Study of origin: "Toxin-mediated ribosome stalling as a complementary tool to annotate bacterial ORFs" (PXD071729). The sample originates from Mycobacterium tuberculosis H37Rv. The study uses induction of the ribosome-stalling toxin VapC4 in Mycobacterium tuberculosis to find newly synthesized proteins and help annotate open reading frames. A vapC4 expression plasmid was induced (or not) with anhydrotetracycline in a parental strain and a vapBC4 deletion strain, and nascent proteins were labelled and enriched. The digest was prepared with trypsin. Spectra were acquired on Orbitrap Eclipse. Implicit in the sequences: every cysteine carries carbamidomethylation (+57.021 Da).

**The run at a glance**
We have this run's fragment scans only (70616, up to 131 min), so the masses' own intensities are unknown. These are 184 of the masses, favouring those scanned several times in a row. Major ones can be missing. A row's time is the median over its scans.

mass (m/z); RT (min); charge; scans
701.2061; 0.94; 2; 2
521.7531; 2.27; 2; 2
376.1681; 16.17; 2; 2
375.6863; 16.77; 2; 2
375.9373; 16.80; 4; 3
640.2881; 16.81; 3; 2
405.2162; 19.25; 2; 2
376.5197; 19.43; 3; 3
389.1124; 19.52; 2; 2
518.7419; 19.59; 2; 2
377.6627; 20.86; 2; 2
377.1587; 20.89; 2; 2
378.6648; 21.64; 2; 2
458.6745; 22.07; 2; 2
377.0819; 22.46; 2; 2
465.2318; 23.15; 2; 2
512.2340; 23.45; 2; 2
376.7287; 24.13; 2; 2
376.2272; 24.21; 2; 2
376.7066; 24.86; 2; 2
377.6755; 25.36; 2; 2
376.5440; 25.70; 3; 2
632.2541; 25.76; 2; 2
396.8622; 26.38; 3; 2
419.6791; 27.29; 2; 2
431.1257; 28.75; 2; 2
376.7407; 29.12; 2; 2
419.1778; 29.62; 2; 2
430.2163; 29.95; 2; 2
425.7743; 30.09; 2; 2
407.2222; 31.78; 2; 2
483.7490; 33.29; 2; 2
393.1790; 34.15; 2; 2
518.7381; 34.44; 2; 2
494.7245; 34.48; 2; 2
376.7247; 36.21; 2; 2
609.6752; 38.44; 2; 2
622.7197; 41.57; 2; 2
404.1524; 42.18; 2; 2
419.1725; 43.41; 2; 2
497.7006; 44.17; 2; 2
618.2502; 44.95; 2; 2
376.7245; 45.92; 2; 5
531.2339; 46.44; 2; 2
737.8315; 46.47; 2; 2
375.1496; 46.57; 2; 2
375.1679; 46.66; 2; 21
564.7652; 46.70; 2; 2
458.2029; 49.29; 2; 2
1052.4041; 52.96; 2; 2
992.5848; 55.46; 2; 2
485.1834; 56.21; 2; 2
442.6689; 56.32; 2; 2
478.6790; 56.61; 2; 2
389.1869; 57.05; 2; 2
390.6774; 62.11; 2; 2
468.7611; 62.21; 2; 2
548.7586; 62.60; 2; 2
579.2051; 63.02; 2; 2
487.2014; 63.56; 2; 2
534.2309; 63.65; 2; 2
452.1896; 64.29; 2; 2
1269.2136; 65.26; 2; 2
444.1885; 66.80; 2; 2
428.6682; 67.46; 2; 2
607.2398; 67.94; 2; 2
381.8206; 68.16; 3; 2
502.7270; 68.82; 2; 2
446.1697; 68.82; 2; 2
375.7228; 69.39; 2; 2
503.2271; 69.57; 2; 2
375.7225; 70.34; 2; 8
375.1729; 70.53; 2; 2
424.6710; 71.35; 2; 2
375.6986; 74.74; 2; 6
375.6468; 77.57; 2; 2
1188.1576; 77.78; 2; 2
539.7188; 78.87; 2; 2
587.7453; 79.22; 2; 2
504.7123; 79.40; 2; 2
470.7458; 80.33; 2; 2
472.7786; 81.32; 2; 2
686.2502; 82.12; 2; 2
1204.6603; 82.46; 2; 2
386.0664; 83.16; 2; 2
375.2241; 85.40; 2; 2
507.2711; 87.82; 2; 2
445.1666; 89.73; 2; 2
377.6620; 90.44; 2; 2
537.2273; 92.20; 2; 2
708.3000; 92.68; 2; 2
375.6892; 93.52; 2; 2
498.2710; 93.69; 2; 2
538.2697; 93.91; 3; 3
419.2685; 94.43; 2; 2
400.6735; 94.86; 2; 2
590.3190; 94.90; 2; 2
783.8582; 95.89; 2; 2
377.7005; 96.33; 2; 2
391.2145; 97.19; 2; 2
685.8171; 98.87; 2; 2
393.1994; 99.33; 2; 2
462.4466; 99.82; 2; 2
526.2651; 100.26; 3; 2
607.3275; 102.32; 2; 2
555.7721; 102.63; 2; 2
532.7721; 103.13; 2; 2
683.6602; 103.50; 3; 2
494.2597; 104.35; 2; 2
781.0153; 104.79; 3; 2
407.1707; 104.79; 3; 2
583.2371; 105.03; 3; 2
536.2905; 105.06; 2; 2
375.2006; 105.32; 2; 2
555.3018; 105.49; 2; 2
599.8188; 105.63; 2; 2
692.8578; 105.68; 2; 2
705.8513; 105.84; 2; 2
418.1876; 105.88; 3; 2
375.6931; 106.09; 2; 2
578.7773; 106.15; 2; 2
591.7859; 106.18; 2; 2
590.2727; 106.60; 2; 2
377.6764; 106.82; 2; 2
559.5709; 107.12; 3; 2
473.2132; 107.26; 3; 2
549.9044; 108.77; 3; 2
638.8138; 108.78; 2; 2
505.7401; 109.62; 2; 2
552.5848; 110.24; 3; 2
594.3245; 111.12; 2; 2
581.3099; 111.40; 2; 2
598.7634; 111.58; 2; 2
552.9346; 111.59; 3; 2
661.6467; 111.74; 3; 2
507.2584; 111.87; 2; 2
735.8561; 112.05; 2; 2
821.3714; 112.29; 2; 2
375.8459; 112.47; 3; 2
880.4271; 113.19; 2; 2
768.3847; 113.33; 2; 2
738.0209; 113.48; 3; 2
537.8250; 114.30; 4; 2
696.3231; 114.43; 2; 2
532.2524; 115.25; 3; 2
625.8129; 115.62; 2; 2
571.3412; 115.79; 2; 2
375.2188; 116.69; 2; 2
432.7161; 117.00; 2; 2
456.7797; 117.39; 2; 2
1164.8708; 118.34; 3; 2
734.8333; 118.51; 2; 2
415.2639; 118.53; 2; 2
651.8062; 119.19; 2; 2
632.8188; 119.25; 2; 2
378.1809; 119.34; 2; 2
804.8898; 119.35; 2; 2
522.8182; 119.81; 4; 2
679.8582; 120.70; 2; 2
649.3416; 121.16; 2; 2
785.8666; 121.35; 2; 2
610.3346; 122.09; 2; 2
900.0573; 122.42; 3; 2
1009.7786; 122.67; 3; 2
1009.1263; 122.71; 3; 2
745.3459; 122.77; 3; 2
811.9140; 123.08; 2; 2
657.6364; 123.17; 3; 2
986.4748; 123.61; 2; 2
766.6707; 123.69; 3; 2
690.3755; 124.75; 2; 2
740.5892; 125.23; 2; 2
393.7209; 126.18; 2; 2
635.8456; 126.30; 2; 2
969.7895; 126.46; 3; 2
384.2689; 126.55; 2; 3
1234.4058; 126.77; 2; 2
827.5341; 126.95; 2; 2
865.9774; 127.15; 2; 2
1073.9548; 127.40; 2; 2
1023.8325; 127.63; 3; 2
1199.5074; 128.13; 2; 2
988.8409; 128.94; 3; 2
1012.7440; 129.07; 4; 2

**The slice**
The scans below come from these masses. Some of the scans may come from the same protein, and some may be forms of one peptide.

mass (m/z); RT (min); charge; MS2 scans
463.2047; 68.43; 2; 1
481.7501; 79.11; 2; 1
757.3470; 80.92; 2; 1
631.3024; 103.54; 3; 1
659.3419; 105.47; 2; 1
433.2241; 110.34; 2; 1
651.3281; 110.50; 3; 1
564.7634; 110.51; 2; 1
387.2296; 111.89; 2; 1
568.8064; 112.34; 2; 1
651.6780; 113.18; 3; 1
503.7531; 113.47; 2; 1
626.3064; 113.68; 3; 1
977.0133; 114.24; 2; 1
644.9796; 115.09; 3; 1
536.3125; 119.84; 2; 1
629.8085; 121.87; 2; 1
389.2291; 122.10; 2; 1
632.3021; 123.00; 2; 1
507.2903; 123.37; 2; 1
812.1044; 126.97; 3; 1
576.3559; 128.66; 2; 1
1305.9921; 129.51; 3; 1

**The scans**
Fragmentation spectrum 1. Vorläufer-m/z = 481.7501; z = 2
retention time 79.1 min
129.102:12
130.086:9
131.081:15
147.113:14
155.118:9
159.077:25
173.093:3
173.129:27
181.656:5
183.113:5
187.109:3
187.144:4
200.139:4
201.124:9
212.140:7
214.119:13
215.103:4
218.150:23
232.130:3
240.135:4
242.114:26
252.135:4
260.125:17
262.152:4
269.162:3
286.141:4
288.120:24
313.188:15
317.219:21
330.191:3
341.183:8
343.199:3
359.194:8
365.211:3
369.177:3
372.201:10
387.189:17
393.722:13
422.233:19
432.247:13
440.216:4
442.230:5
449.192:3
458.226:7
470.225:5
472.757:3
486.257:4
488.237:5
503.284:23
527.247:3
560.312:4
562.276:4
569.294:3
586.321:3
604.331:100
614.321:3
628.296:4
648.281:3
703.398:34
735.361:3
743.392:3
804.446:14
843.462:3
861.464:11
Assigned peaks: [(200.14, "a2"), (262.15, "y2"), (470.23, "b5-NH3"), (569.29, "b6-NH3"), (586.32, "b6"), (735.36, "y7")]
Leading candidate: LNTSAVDSR - toss-up, 60%
Protein: Conserved ATPase (Rv0435c, P96281), if the peptide is right
Likely co-fragmented peptide: TGTVTADVAK, 2+, precursor 481.76. Ions: y1 147.11, b2 159.08, y2 218.15, b3 260.13, y3 317.22, b4 359.19, y4 432.25, y5 503.28, y6 604.33, y7 703.40, y8 804.45, y9 861.46

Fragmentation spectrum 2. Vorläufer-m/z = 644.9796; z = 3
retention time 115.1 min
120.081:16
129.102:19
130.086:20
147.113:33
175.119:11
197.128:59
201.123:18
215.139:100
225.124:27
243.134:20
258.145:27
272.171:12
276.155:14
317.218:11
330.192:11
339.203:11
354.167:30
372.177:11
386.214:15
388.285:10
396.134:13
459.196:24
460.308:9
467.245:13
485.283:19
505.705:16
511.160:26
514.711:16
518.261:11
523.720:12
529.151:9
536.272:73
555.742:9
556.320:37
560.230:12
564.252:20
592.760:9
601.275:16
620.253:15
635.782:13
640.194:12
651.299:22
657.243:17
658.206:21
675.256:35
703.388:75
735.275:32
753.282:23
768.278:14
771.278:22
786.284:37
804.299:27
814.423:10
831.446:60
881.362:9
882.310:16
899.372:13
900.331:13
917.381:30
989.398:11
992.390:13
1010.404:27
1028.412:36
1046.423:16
Assigned peaks: [(120.08, "immonium F"), (175.12, "y1"), (201.12, "a2"), (258.15, "a3"), (272.17, "y2"), (386.21, "y3"), (485.28, "y4"), (556.32, "y5"), (703.39, "y6"), (814.42, "y7-NH3"), (831.45, "y7"), (989.40, "b10")]
Leading candidate: EVGVDTGGCNIQFAVNPR - near certain, 99%
Protein: Carbamoyl phosphate synthase large chain (carB, P9WPK3)

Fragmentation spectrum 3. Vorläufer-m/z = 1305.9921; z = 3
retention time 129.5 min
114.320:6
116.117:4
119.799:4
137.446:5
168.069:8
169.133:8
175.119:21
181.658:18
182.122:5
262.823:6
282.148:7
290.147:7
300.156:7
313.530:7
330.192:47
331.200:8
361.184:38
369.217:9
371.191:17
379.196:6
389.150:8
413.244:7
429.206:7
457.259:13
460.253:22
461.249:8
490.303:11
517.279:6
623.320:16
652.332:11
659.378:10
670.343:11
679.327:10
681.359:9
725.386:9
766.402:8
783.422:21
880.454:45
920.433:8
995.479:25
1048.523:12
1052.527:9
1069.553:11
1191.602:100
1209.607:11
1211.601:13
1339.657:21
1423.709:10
Assigned peaks: [(175.12, "y1"), (282.15, "internal PTT-H2O"), (290.15, "y2"), (300.16, "internal PTT"), (361.18, "y3"), (371.19, "b3"), (389.15, "internal CID"), (413.24, "internal PTTI"), (460.25, "y4"), (623.32, "y5"), (652.33, "b6-H2O"), (670.34, "b6"), (766.40, "b7-NH3"), (783.42, "b7"), (880.45, "y8"), (995.48, "y9"), (1052.53, "b10-NH3"), (1069.55, "b10"), (1191.60, "y11")]
Leading candidate: IEQPTTIGQTPPTTALSGIGSGGGLCIDPVDGSLYVADR via the M+2 peak - very likely, 90%
Protein: Probable conserved lipoprotein LppZ (lppZ, I6Y293)

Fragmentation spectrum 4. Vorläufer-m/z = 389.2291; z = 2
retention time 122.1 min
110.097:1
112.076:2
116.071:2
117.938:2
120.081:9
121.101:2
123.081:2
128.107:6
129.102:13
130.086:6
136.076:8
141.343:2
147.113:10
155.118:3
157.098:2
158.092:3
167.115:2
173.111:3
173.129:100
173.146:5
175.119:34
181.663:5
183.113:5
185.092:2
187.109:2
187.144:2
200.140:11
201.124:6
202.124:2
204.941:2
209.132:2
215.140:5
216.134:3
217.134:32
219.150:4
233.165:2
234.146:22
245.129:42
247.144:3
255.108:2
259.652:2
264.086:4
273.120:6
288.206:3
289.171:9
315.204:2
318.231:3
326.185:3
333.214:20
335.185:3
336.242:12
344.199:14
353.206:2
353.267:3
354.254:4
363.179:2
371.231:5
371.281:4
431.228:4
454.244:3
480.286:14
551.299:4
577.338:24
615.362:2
Assigned peaks: [(120.08, "immonium F"), (129.10, "y1-H2O"), (130.09, "y1-NH3"), (147.11, "y1"), (173.13, "a2"), (183.11, "b2-H2O"), (187.11, "internal VS"), (201.12, "b2"), (216.13, "y2-H2O"), (217.13, "internal PF-CO"), (219.15, "internal FV-CO"), (234.15, "y2"), (245.13, "internal PF"), (247.14, "internal FV"), (289.17, "y5++"), (315.20, "y3-H2O"), (333.21, "y3"), (344.20, "internal VPF"), (431.23, "internal PFVS"), (480.29, "y4"), (577.34, "y5")]
Leading candidate: TVPFVSK - near certain, 99%
Protein: Carbamoyl phosphate synthase large chain (carB, P9WPK3)

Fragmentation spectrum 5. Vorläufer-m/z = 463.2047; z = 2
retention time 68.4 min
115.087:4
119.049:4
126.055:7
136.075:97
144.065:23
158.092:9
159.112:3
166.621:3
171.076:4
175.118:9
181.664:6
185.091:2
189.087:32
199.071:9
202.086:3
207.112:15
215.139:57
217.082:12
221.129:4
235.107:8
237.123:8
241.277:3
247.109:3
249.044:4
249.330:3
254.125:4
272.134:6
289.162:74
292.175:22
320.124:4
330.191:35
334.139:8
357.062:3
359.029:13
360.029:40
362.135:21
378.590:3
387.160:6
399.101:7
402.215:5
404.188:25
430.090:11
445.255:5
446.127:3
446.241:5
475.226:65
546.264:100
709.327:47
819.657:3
Assigned peaks: [(136.08, "immonium Y"), (158.09, "y1-NH3"), (175.12, "y1"), (189.09, "a2"), (199.07, "b2-H2O"), (207.11, "internal YA-CO"), (217.08, "b2"), (235.11, "internal YA"), (272.13, "y3-NH3"), (289.16, "y3"), (362.14, "b3-H2O"), (387.16, "y4-NH3"), (404.19, "y4"), (475.23, "y5"), (546.26, "y6"), (709.33, "y7")]
Leading candidate: DTYAADGGR - near certain, 99%
Protein: Diacylglycerol acyltransferase/mycolyltransferase Ag85C (fbpC, P9WQN9)

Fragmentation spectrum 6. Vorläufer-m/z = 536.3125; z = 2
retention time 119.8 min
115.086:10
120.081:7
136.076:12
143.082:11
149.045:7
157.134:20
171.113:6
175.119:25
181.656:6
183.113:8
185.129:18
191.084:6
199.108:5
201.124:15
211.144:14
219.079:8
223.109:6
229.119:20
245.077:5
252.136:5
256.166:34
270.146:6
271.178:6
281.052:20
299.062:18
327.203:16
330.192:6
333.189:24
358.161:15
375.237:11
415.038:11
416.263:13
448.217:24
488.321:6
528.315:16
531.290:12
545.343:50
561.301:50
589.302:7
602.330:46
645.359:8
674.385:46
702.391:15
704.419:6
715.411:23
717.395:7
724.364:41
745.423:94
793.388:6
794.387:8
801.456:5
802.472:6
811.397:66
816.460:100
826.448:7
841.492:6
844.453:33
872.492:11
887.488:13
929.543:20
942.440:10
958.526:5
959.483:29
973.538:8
Assigned peaks: [(115.09, "a2"), (143.08, "b2"), (175.12, "y1"), (256.17, "b3"), (327.20, "b4"), (375.24, "y3"), (488.32, "y4"), (528.32, "y5-NH3"), (545.34, "y5"), (674.39, "y6"), (745.42, "y7"), (816.46, "y8"), (929.54, "y9")]
Leading candidate: AALAAEGITVR - near certain, 99%
Protein: Imidazole glycerol phosphate synthase subunit HisF (hisF, P9WMM3)
Likely co-fragmented peptide: LDELADQLR, 2+, precursor 536.79. Ions: b2 229.12, b3 358.16, y3 416.26, y4 531.29, y5 602.33, y6 715.41, y7 844.45, y8 959.48

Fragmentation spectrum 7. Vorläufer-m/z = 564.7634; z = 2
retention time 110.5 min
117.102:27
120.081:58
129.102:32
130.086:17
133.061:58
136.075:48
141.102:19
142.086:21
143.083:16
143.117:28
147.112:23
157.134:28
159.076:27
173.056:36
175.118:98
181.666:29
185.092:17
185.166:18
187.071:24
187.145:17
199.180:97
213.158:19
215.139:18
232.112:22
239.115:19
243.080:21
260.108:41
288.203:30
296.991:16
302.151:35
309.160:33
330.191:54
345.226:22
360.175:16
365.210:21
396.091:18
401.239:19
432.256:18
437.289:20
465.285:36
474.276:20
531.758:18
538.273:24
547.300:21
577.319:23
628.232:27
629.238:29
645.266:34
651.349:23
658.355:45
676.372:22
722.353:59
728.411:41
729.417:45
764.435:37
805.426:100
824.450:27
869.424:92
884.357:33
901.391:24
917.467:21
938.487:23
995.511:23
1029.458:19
Assigned peaks: [(120.08, "immonium F"), (175.12, "y1"), (232.11, "a2"), (260.11, "b2"), (302.15, "y5-H2O++"), (474.28, "y4"), (658.36, "y6-CH4SO"), (722.35, "y6"), (805.43, "y7-CH4SO"), (869.42, "y7"), (1029.46, "y8")]
Leading candidate: VCFTM[+15.9949]AEVR - near certain, 99%
Protein: Carbamoyl phosphate synthase large chain (carB, P9WPK3)

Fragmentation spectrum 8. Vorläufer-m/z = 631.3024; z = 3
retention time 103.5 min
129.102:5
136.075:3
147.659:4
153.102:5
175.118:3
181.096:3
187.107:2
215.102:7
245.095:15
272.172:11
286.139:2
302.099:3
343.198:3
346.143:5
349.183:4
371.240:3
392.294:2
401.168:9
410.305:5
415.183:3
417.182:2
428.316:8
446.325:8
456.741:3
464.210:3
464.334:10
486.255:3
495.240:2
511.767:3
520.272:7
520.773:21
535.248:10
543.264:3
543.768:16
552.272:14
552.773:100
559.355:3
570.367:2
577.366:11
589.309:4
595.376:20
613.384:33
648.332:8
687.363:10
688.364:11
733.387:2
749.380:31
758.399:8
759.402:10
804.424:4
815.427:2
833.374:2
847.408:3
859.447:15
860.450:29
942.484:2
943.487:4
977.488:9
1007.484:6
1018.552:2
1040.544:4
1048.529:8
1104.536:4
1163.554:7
Assigned peaks: [(136.08, "immonium Y"), (175.12, "y1"), (272.17, "y2"), (847.41, "y8")]
Leading candidate: AGEVNM[+15.9949]VINTPYGNSGPR - toss-up, 60%
Protein: Carbamoyl phosphate synthase large chain (carB, P9WPK3), if the peptide is right
Likely co-fragmented peptide: VDADITIADSSR, 2+, precursor 631.82. Ions: b2 215.10, b3 286.14, y3 349.18, b4 401.17, y4 464.21, y5 535.25, y6 648.33, y7 749.38, y9 977.49, y10 1048.53, y11 1163.55

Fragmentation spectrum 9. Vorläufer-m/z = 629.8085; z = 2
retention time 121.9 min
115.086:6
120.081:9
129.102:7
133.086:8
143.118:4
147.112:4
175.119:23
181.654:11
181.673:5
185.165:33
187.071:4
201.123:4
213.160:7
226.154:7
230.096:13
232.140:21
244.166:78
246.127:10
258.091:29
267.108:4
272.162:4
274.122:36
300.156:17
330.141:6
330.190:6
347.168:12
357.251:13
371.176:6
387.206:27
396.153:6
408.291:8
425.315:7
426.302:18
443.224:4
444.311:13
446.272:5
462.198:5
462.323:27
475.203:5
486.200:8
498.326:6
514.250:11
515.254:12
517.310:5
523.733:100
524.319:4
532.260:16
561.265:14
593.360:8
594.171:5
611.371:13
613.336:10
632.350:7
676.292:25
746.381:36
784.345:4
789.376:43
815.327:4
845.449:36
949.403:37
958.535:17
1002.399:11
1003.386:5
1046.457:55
Assigned peaks: [(175.12, "y1"), (185.17, "a2"), (213.16, "b2"), (232.14, "y2"), (330.14, "y3-NH3"), (347.17, "y3"), (371.18, "internal IPC"), (462.20, "y4"), (475.20, "y8++"), (486.20, "internal PCLD"), (523.73, "y9++"), (561.27, "y5"), (676.29, "y6"), (789.38, "y7"), (949.40, "y8"), (1046.46, "y9")]
Leading candidate: VIPCLDVDDGR - near certain, 99%
Protein: Imidazole glycerol phosphate synthase subunit HisF (hisF, P9WMM3)

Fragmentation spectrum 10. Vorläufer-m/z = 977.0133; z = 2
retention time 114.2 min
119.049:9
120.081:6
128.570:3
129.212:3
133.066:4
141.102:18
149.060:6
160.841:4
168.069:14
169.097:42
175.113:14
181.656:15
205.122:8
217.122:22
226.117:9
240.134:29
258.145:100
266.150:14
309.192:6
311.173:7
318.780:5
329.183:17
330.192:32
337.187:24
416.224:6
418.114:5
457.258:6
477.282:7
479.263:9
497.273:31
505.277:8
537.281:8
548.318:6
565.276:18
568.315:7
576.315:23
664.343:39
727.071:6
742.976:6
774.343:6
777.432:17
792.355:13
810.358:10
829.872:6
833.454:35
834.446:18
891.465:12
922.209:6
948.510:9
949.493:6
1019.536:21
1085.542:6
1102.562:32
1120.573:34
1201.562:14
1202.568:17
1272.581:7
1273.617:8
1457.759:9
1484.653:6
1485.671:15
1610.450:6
Assigned peaks: [(240.13, "y3-H2O"), (258.15, "y3"), (266.15, "internal PPA"), (311.17, "y4-H2O"), (329.18, "y4"), (337.19, "internal PPAA"), (479.26, "internal PAAPAA"), (497.27, "y6"), (505.28, "internal PPAAPA"), (537.28, "a5"), (565.28, "b5"), (568.32, "y7"), (664.34, "b6"), (777.43, "b7"), (833.45, "y10"), (891.47, "b8"), (1019.54, "b10"), (1102.56, "b11-H2O"), (1120.57, "b11")]
Leading candidate: ADIQHVLNGATPPAAPAAPAA - near certain, 99%
Protein: Diacylglycerol acyltransferase/mycolyltransferase Ag85C (fbpC, P9WQN9)

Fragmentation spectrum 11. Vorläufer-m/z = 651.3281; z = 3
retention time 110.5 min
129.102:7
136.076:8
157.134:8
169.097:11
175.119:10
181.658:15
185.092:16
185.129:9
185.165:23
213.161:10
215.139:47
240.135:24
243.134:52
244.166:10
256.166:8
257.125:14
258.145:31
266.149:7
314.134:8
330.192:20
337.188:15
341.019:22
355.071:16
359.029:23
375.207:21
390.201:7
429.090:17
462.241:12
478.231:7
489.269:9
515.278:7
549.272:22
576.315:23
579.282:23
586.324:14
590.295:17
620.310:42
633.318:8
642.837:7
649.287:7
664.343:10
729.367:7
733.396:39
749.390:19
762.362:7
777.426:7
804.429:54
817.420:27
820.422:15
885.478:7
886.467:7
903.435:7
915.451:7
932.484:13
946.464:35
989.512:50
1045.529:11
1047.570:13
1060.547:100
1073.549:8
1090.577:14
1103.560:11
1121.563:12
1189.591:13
Assigned peaks: [(129.10, "y1-H2O"), (136.08, "immonium Y"), (185.09, "b2-H2O"), (244.17, "y2"), (314.13, "b3-H2O"), (478.23, "y4"), (579.28, "y5"), (586.32, "y6-CH4SO"), (649.29, "b6"), (749.39, "y7"), (762.36, "b7"), (820.42, "y8"), (946.46, "b9"), (989.51, "y10-NH3"), (1103.56, "y11")]
Leading candidate: TTEPGYLSPSVAVATSM[+15.9949]PK - near certain, 99%
Protein: Probable cytosol aminopeptidase (pepA, P9WHT3)
Likely co-fragmented peptide: LEAGQALASSPMK, 2+, precursor 651.84. Ions: b2 243.13, y3 375.21, y4 462.24, y5 549.27, y6 620.31, y7 733.40, y8 804.43, y9 932.48, y11 1060.55, y12 1189.59

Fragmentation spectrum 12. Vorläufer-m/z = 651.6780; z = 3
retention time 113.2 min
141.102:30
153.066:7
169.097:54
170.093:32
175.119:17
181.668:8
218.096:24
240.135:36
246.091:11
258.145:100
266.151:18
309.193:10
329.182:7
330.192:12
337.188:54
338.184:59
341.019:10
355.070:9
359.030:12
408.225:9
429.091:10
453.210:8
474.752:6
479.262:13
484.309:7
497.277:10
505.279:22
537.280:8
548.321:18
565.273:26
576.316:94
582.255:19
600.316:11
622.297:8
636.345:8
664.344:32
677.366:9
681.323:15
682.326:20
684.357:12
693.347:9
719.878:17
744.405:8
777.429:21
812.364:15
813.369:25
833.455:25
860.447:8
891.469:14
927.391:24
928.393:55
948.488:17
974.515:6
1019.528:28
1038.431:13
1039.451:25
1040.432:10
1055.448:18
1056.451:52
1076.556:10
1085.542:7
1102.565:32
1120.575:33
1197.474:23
Same neutral mass as scan 10, in a different charge state. Recurring here: scan 10's b7, b8, b10, b11, y3, y4, y6 and y10.
Assigned peaks: [(240.14, "y3-H2O"), (258.15, "y3"), (266.15, "internal PPA"), (329.18, "y4"), (337.19, "internal PPAA"), (408.23, "internal PAAPA"), (474.75, "b9++"), (479.26, "internal PAAPAA"), (497.28, "y6"), (505.28, "internal PPAAPA"), (537.28, "a5"), (565.27, "b5"), (600.32, "b12-H2O++"), (636.35, "a6"), (664.34, "b6"), (684.36, "b14-H2O++"), (719.88, "b15-H2O++"), (777.43, "b7"), (833.46, "y10"), (891.47, "b8"), (948.49, "b9"), (1019.53, "b10"), (1102.57, "b11-H2O"), (1120.58, "b11")]
Leading candidate: ADIQHVLNGATPPAAPAAPAA - near certain, 99%
Protein: Diacylglycerol acyltransferase/mycolyltransferase Ag85C (fbpC, P9WQN9)
Likely co-fragmented peptide: NMQDMVEDYR, 2+, precursor 650.77. Ions: y1 175.12, b2 246.09, y2 338.18, y3 453.21, y4 582.26, y5 681.32, y6 812.36, y7 927.39, y8 1055.45

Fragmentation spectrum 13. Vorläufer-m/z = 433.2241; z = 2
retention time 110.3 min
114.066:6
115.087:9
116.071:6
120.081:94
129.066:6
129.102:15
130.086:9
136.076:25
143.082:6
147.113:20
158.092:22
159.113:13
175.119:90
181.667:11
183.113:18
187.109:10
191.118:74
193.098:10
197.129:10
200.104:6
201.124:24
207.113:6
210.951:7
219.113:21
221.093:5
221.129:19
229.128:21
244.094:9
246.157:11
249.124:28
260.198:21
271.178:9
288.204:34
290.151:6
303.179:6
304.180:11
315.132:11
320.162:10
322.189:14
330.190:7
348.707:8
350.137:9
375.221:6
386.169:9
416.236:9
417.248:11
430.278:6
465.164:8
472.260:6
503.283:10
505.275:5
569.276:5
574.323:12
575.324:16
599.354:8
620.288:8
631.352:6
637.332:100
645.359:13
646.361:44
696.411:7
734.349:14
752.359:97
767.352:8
Assigned peaks: [(136.08, "immonium Y"), (158.09, "y1-NH3"), (175.12, "y1"), (201.12, "a2"), (271.18, "y2-NH3"), (288.20, "y2"), (350.14, "internal GYE"), (417.25, "y3"), (465.16, "internal DGYE"), (637.33, "y5"), (734.35, "y6-H2O"), (752.36, "y6")]
Leading candidate: IDGYEIR - very likely, 95%
Protein: Carbamoyl phosphate synthase large chain (carB, P9WPK3)
Likely co-fragmented peptide: AFAAGADIK, 2+, precursor 432.23. Ions: y1 147.11, b2 219.11, y2 260.20, b3 290.15, y5 503.28, y6 574.32, y7 645.36

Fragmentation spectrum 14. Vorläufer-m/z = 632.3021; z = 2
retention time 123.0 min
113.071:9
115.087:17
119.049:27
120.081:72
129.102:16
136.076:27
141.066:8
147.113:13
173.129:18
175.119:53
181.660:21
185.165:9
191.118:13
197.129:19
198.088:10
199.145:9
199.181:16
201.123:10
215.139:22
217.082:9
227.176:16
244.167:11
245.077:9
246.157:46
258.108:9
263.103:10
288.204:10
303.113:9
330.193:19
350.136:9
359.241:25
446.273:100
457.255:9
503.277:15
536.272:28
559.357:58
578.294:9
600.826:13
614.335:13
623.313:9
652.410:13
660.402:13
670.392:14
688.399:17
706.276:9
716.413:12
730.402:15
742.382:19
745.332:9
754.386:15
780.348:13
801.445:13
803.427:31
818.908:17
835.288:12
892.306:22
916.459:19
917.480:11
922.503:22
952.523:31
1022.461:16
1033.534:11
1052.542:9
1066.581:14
Assigned peaks: [(141.07, "b2-H2O"), (175.12, "y1"), (198.09, "b3-H2O"), (246.16, "y2"), (503.28, "y4"), (730.40, "y6"), (801.45, "y7"), (916.46, "y8")]
Leading candidate: GTGMDAVQWAAR via the M+1 peak - very likely, 90%
Protein: Imidazole glycerol phosphate synthase subunit HisF (hisF, P9WMM3)

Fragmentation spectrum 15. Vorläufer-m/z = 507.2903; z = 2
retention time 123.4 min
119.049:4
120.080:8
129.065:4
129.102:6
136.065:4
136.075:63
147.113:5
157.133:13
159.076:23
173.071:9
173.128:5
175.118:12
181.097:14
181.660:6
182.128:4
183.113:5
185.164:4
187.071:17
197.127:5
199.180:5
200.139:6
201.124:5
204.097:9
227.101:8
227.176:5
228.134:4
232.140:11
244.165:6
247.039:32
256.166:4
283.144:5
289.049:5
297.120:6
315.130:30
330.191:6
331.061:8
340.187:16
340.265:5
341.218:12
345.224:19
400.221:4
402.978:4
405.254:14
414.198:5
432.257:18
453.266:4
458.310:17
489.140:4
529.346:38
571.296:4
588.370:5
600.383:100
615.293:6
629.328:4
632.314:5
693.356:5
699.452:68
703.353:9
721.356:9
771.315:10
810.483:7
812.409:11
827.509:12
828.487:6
Assigned peaks: [(159.08, "a2"), (175.12, "y1"), (187.07, "b2"), (199.18, "internal LI-CO"), (200.14, "internal QV-CO"), (227.18, "internal LI"), (228.13, "internal QV"), (232.14, "y2"), (256.17, "internal AAL"), (297.12, "b3-H2O"), (315.13, "b3"), (345.22, "y3"), (414.20, "b4"), (458.31, "y4"), (529.35, "y5"), (600.38, "y6"), (699.45, "y7"), (810.48, "y8-NH3"), (827.51, "y8")]
Leading candidate: DAQVAALIGR - near certain, 99%
Protein: Putative mutator protein MutT4 (mutT4, P9WIX7)

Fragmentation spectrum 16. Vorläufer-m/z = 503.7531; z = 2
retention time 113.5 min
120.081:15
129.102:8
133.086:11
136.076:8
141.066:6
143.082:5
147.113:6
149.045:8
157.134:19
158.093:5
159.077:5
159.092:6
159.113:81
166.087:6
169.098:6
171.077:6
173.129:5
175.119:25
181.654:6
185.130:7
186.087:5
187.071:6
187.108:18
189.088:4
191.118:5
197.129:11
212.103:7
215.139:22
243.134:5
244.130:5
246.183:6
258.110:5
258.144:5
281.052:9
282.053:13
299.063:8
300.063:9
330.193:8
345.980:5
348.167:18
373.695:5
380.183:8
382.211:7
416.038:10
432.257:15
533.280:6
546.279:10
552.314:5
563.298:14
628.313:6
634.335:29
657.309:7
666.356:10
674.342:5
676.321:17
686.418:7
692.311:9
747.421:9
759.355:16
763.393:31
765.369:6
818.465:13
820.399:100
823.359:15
Assigned peaks: [(158.09, "y1-NH3"), (159.11, "a2"), (169.10, "b2-H2O"), (175.12, "y1"), (187.11, "b2"), (244.13, "b3"), (258.11, "internal GEA"), (258.14, "internal SLG"), (432.26, "y4"), (563.30, "y5"), (634.34, "y6"), (820.40, "y8")]
Leading candidate: SVGEAMSLGR - near certain, 99%
Protein: Carbamoyl phosphate synthase large chain (carB, P9WPK3)

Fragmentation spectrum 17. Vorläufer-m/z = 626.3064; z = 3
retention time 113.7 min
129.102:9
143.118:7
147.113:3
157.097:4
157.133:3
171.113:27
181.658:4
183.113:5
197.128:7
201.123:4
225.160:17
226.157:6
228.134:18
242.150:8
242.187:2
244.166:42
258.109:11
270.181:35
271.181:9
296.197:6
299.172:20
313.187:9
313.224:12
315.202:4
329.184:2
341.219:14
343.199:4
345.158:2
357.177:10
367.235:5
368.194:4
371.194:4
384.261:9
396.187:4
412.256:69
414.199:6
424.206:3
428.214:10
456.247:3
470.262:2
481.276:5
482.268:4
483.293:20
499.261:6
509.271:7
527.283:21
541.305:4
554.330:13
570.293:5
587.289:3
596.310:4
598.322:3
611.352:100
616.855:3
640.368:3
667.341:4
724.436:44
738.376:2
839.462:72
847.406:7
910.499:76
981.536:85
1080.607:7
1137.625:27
Assigned peaks: no assignments
Leading candidate: no confident match

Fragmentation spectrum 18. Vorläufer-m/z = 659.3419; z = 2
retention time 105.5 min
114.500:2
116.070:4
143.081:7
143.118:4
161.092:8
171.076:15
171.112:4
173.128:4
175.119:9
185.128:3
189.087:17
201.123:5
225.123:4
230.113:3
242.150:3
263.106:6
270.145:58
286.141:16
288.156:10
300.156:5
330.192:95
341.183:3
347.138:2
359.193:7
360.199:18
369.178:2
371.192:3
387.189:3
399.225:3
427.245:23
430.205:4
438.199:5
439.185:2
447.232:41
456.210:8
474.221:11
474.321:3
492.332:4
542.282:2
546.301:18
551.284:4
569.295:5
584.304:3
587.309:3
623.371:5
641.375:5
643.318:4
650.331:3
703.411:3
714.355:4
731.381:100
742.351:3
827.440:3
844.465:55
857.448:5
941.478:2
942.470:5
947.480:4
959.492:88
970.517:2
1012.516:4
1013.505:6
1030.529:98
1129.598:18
Assigned peaks: [(143.12, "internal VA-CO"), (161.09, "a2"), (171.08, "b2-H2O"), (171.11, "internal VA"), (173.13, "internal TV-CO"), (175.12, "y1"), (185.13, "internal LA"), (189.09, "b2"), (201.12, "internal TV"), (270.15, "b3-H2O"), (286.14, "internal VAD"), (288.16, "b3"), (300.16, "internal ADL"), (341.18, "b4-H2O"), (359.19, "b4"), (360.20, "y3"), (371.19, "internal ADLA"), (387.19, "internal TVAD"), (399.23, "internal VADL"), (430.21, "y4-NH3"), (447.23, "y4"), (456.21, "b5-H2O"), (474.22, "b5"), (546.30, "y5"), (569.30, "b6-H2O"), (587.31, "b6"), (643.32, "y6-NH3"), (650.33, "precursor-H2O++"), (714.36, "y7-NH3"), (731.38, "y7"), (827.44, "y8-NH3"), (844.47, "y8"), (941.48, "y9-H2O"), (942.47, "y9-NH3"), (959.49, "y9"), (1012.52, "y10-H2O"), (1013.51, "y10-NH3"), (1030.53, "y10"), (1129.60, "y11")]
Leading candidate: STVADLANVSGQR - near certain, 99%
Protein: Probable cytosol aminopeptidase (pepA, P9WHT3)

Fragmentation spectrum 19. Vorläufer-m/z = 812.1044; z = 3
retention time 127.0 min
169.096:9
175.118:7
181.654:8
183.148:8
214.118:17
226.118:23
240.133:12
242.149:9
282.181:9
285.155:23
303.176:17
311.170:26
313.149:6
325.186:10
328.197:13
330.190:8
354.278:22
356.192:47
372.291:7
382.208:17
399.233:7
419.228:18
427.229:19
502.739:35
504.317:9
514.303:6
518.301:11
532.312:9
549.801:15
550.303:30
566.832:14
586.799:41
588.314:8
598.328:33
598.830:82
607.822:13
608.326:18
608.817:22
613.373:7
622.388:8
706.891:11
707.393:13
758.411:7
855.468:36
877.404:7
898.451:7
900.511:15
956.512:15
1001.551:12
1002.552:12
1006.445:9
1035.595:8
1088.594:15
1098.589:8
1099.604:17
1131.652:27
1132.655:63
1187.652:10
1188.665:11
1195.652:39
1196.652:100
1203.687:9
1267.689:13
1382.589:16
Assigned peaks: [(175.12, "y1"), (242.15, "b3"), (303.18, "y2"), (419.23, "y8-H2O++"), (622.39, "b7"), (758.41, "y7"), (855.47, "y8"), (956.51, "y9")]
Leading candidate: GLAPLAVPAGSVATDSATPGIVADQR - very likely, 90%
Protein: Possible cytochrome C-type biogenesis protein CcsA (ccsA, O06393)
Likely co-fragmented peptide: AAAAAAPPPLDVM[+15.9949]AALR, 2+, precursor 811.44. Ions: b3 214.12, b4 285.16, b5 356.19, b6 427.23, y10 1098.59, y11 1195.65

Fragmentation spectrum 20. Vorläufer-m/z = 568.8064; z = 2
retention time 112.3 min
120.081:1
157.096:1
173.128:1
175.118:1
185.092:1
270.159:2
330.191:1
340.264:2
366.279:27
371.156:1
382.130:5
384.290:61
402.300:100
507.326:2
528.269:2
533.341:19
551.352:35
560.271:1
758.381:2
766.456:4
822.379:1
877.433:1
Assigned peaks: [(157.10, "a2"), (175.12, "y1"), (185.09, "b2"), (371.16, "b4"), (766.46, "y8")]
Leading candidate: SPADPAAALAPR - very likely, 90%
Protein: Polyribonucleotide nucleotidyltransferase (gpsI, A0A655IDY8) (or a close relative)

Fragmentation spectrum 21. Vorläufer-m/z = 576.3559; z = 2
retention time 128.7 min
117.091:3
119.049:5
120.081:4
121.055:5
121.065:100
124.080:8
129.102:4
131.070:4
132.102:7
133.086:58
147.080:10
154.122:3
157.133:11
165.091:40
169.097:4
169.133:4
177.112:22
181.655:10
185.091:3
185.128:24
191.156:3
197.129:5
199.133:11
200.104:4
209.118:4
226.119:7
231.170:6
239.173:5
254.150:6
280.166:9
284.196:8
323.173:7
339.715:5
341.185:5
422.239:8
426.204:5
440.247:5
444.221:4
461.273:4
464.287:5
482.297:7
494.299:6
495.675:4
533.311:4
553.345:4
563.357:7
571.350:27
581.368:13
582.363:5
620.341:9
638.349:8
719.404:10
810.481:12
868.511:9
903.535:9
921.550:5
Assigned peaks: [(132.10, "y1"), (157.13, "a2"), (185.13, "b2"), (231.17, "y2"), (254.15, "internal PVG"), (284.20, "b3"), (341.19, "internal PVGS"), (440.25, "internal PVGSV"), (494.30, "internal PSLPV"), (553.35, "y6-H2O"), (563.36, "b6-H2O"), (571.35, "y6"), (581.37, "b6"), (868.51, "y9"), (903.54, "b10-H2O"), (921.55, "b10")]
Leading candidate: LAVPSLPVGSVL - likely, 80%
Protein: Probable cytosol aminopeptidase (pepA, P9WHT3), if the peptide is right

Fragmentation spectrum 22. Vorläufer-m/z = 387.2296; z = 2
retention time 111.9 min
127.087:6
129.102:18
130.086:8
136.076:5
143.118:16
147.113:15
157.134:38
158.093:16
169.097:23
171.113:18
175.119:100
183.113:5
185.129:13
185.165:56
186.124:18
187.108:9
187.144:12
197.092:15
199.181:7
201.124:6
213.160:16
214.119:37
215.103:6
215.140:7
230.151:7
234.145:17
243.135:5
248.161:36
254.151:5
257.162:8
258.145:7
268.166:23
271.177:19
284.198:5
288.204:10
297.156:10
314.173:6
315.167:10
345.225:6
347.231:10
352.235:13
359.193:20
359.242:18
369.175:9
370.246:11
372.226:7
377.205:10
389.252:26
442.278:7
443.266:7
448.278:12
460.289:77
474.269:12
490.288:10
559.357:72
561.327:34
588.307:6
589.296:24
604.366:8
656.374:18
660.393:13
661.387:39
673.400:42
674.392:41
Assigned peaks: [(158.09, "y1-NH3"), (175.12, "y1"), (187.11, "a2"), (197.09, "b2-H2O"), (215.10, "b2"), (271.18, "y2-NH3"), (288.20, "y2"), (314.17, "b3"), (359.24, "y3"), (442.28, "y4-H2O"), (443.27, "y4-NH3"), (460.29, "y4"), (559.36, "y5"), (656.37, "y6-H2O")]
Leading candidate: VDVTALR - near certain, 99%
Protein: UPF0749 protein Rv1825 (Rv1825, P9WFG3)
Likely co-fragmented peptide: IVALETK, 2+, precursor 387.24. Ions: y1 147.11, b2 213.16, y2 248.16, b3 284.20, y3 377.21, y4 490.29, y5 561.33, y6 660.39

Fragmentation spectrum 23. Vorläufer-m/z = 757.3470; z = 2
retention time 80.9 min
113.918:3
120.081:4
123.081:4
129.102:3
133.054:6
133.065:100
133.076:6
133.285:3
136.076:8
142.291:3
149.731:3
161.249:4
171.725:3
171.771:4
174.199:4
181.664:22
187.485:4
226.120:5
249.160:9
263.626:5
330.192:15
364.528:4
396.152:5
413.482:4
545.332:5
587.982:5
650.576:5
Assigned peaks: no assignments
Leading candidate: unassigned

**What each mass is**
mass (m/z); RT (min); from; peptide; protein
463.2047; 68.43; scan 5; DTYAADGGR; fbpC
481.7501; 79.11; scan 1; LNTSAVDSR (uncertain); Conserved ATPase (P96281), if the peptide is right
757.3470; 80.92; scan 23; no label; -
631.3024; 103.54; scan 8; AGEVNM[+15.9949]VINTPYGNSGPR (uncertain); carB, if the peptide is right
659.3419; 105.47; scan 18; STVADLANVSGQR; pepA
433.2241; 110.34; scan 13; IDGYEIR; carB
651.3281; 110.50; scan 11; TTEPGYLSPSVAVATSM[+15.9949]PK; pepA
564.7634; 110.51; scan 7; VCFTM[+15.9949]AEVR; carB
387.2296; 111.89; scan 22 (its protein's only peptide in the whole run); VDVTALR; Rv1825 (rests on one peptide)
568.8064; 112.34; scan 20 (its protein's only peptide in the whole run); SPADPAAALAPR; gpsI (or a close relative) (rests on one peptide)
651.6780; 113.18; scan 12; ADIQHVLNGATPPAAPAAPAA; fbpC
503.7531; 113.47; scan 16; SVGEAMSLGR; carB
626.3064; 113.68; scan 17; no label; -
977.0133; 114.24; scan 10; ADIQHVLNGATPPAAPAAPAA; fbpC
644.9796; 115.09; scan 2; EVGVDTGGCNIQFAVNPR; carB
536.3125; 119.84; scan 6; AALAAEGITVR; hisF
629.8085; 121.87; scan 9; VIPCLDVDDGR; hisF
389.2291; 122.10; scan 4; TVPFVSK; carB
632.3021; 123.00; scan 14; GTGMDAVQWAAR via the M+1 peak; hisF
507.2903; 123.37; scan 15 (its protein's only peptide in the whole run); DAQVAALIGR; mutT4 (rests on one peptide)
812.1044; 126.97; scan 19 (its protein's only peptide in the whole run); GLAPLAVPAGSVATDSATPGIVADQR; ccsA (rests on one peptide)
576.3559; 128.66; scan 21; LAVPSLPVGSVL (uncertain); pepA, if the peptide is right
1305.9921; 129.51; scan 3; IEQPTTIGQTPPTTALSGIGSGGGLCIDPVDGSLYVADR via the M+2 peak; lppZ

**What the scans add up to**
- Scans 2, 4, 7, 13 and 16: 5 peptides of Carbamoyl phosphate synthase large chain (carB, P9WPK3). These scans cover residues 153-161, 279-296, 384-393, 863-869 and 1060-1066 of its 1115 residues. Scan 8 may belong here too.
- Scans 5, 10 and 12: 2 peptides of Diacylglycerol acyltransferase/mycolyltransferase Ag85C (fbpC, P9WQN9). These scans cover residues 286-294 and 320-340 of its 340 residues.
- Scans 6, 9 and 14: 3 peptides of Imidazole glycerol phosphate synthase subunit HisF (hisF, P9WMM3). These scans cover residues 17-27, 166-177 and 257-267 of its 267 residues.
- Scans 11 and 18: 2 peptides of Probable cytosol aminopeptidase (pepA, P9WHT3). These scans cover residues 2-20 and 440-452 of its 515 residues. Scan 21 may belong here too.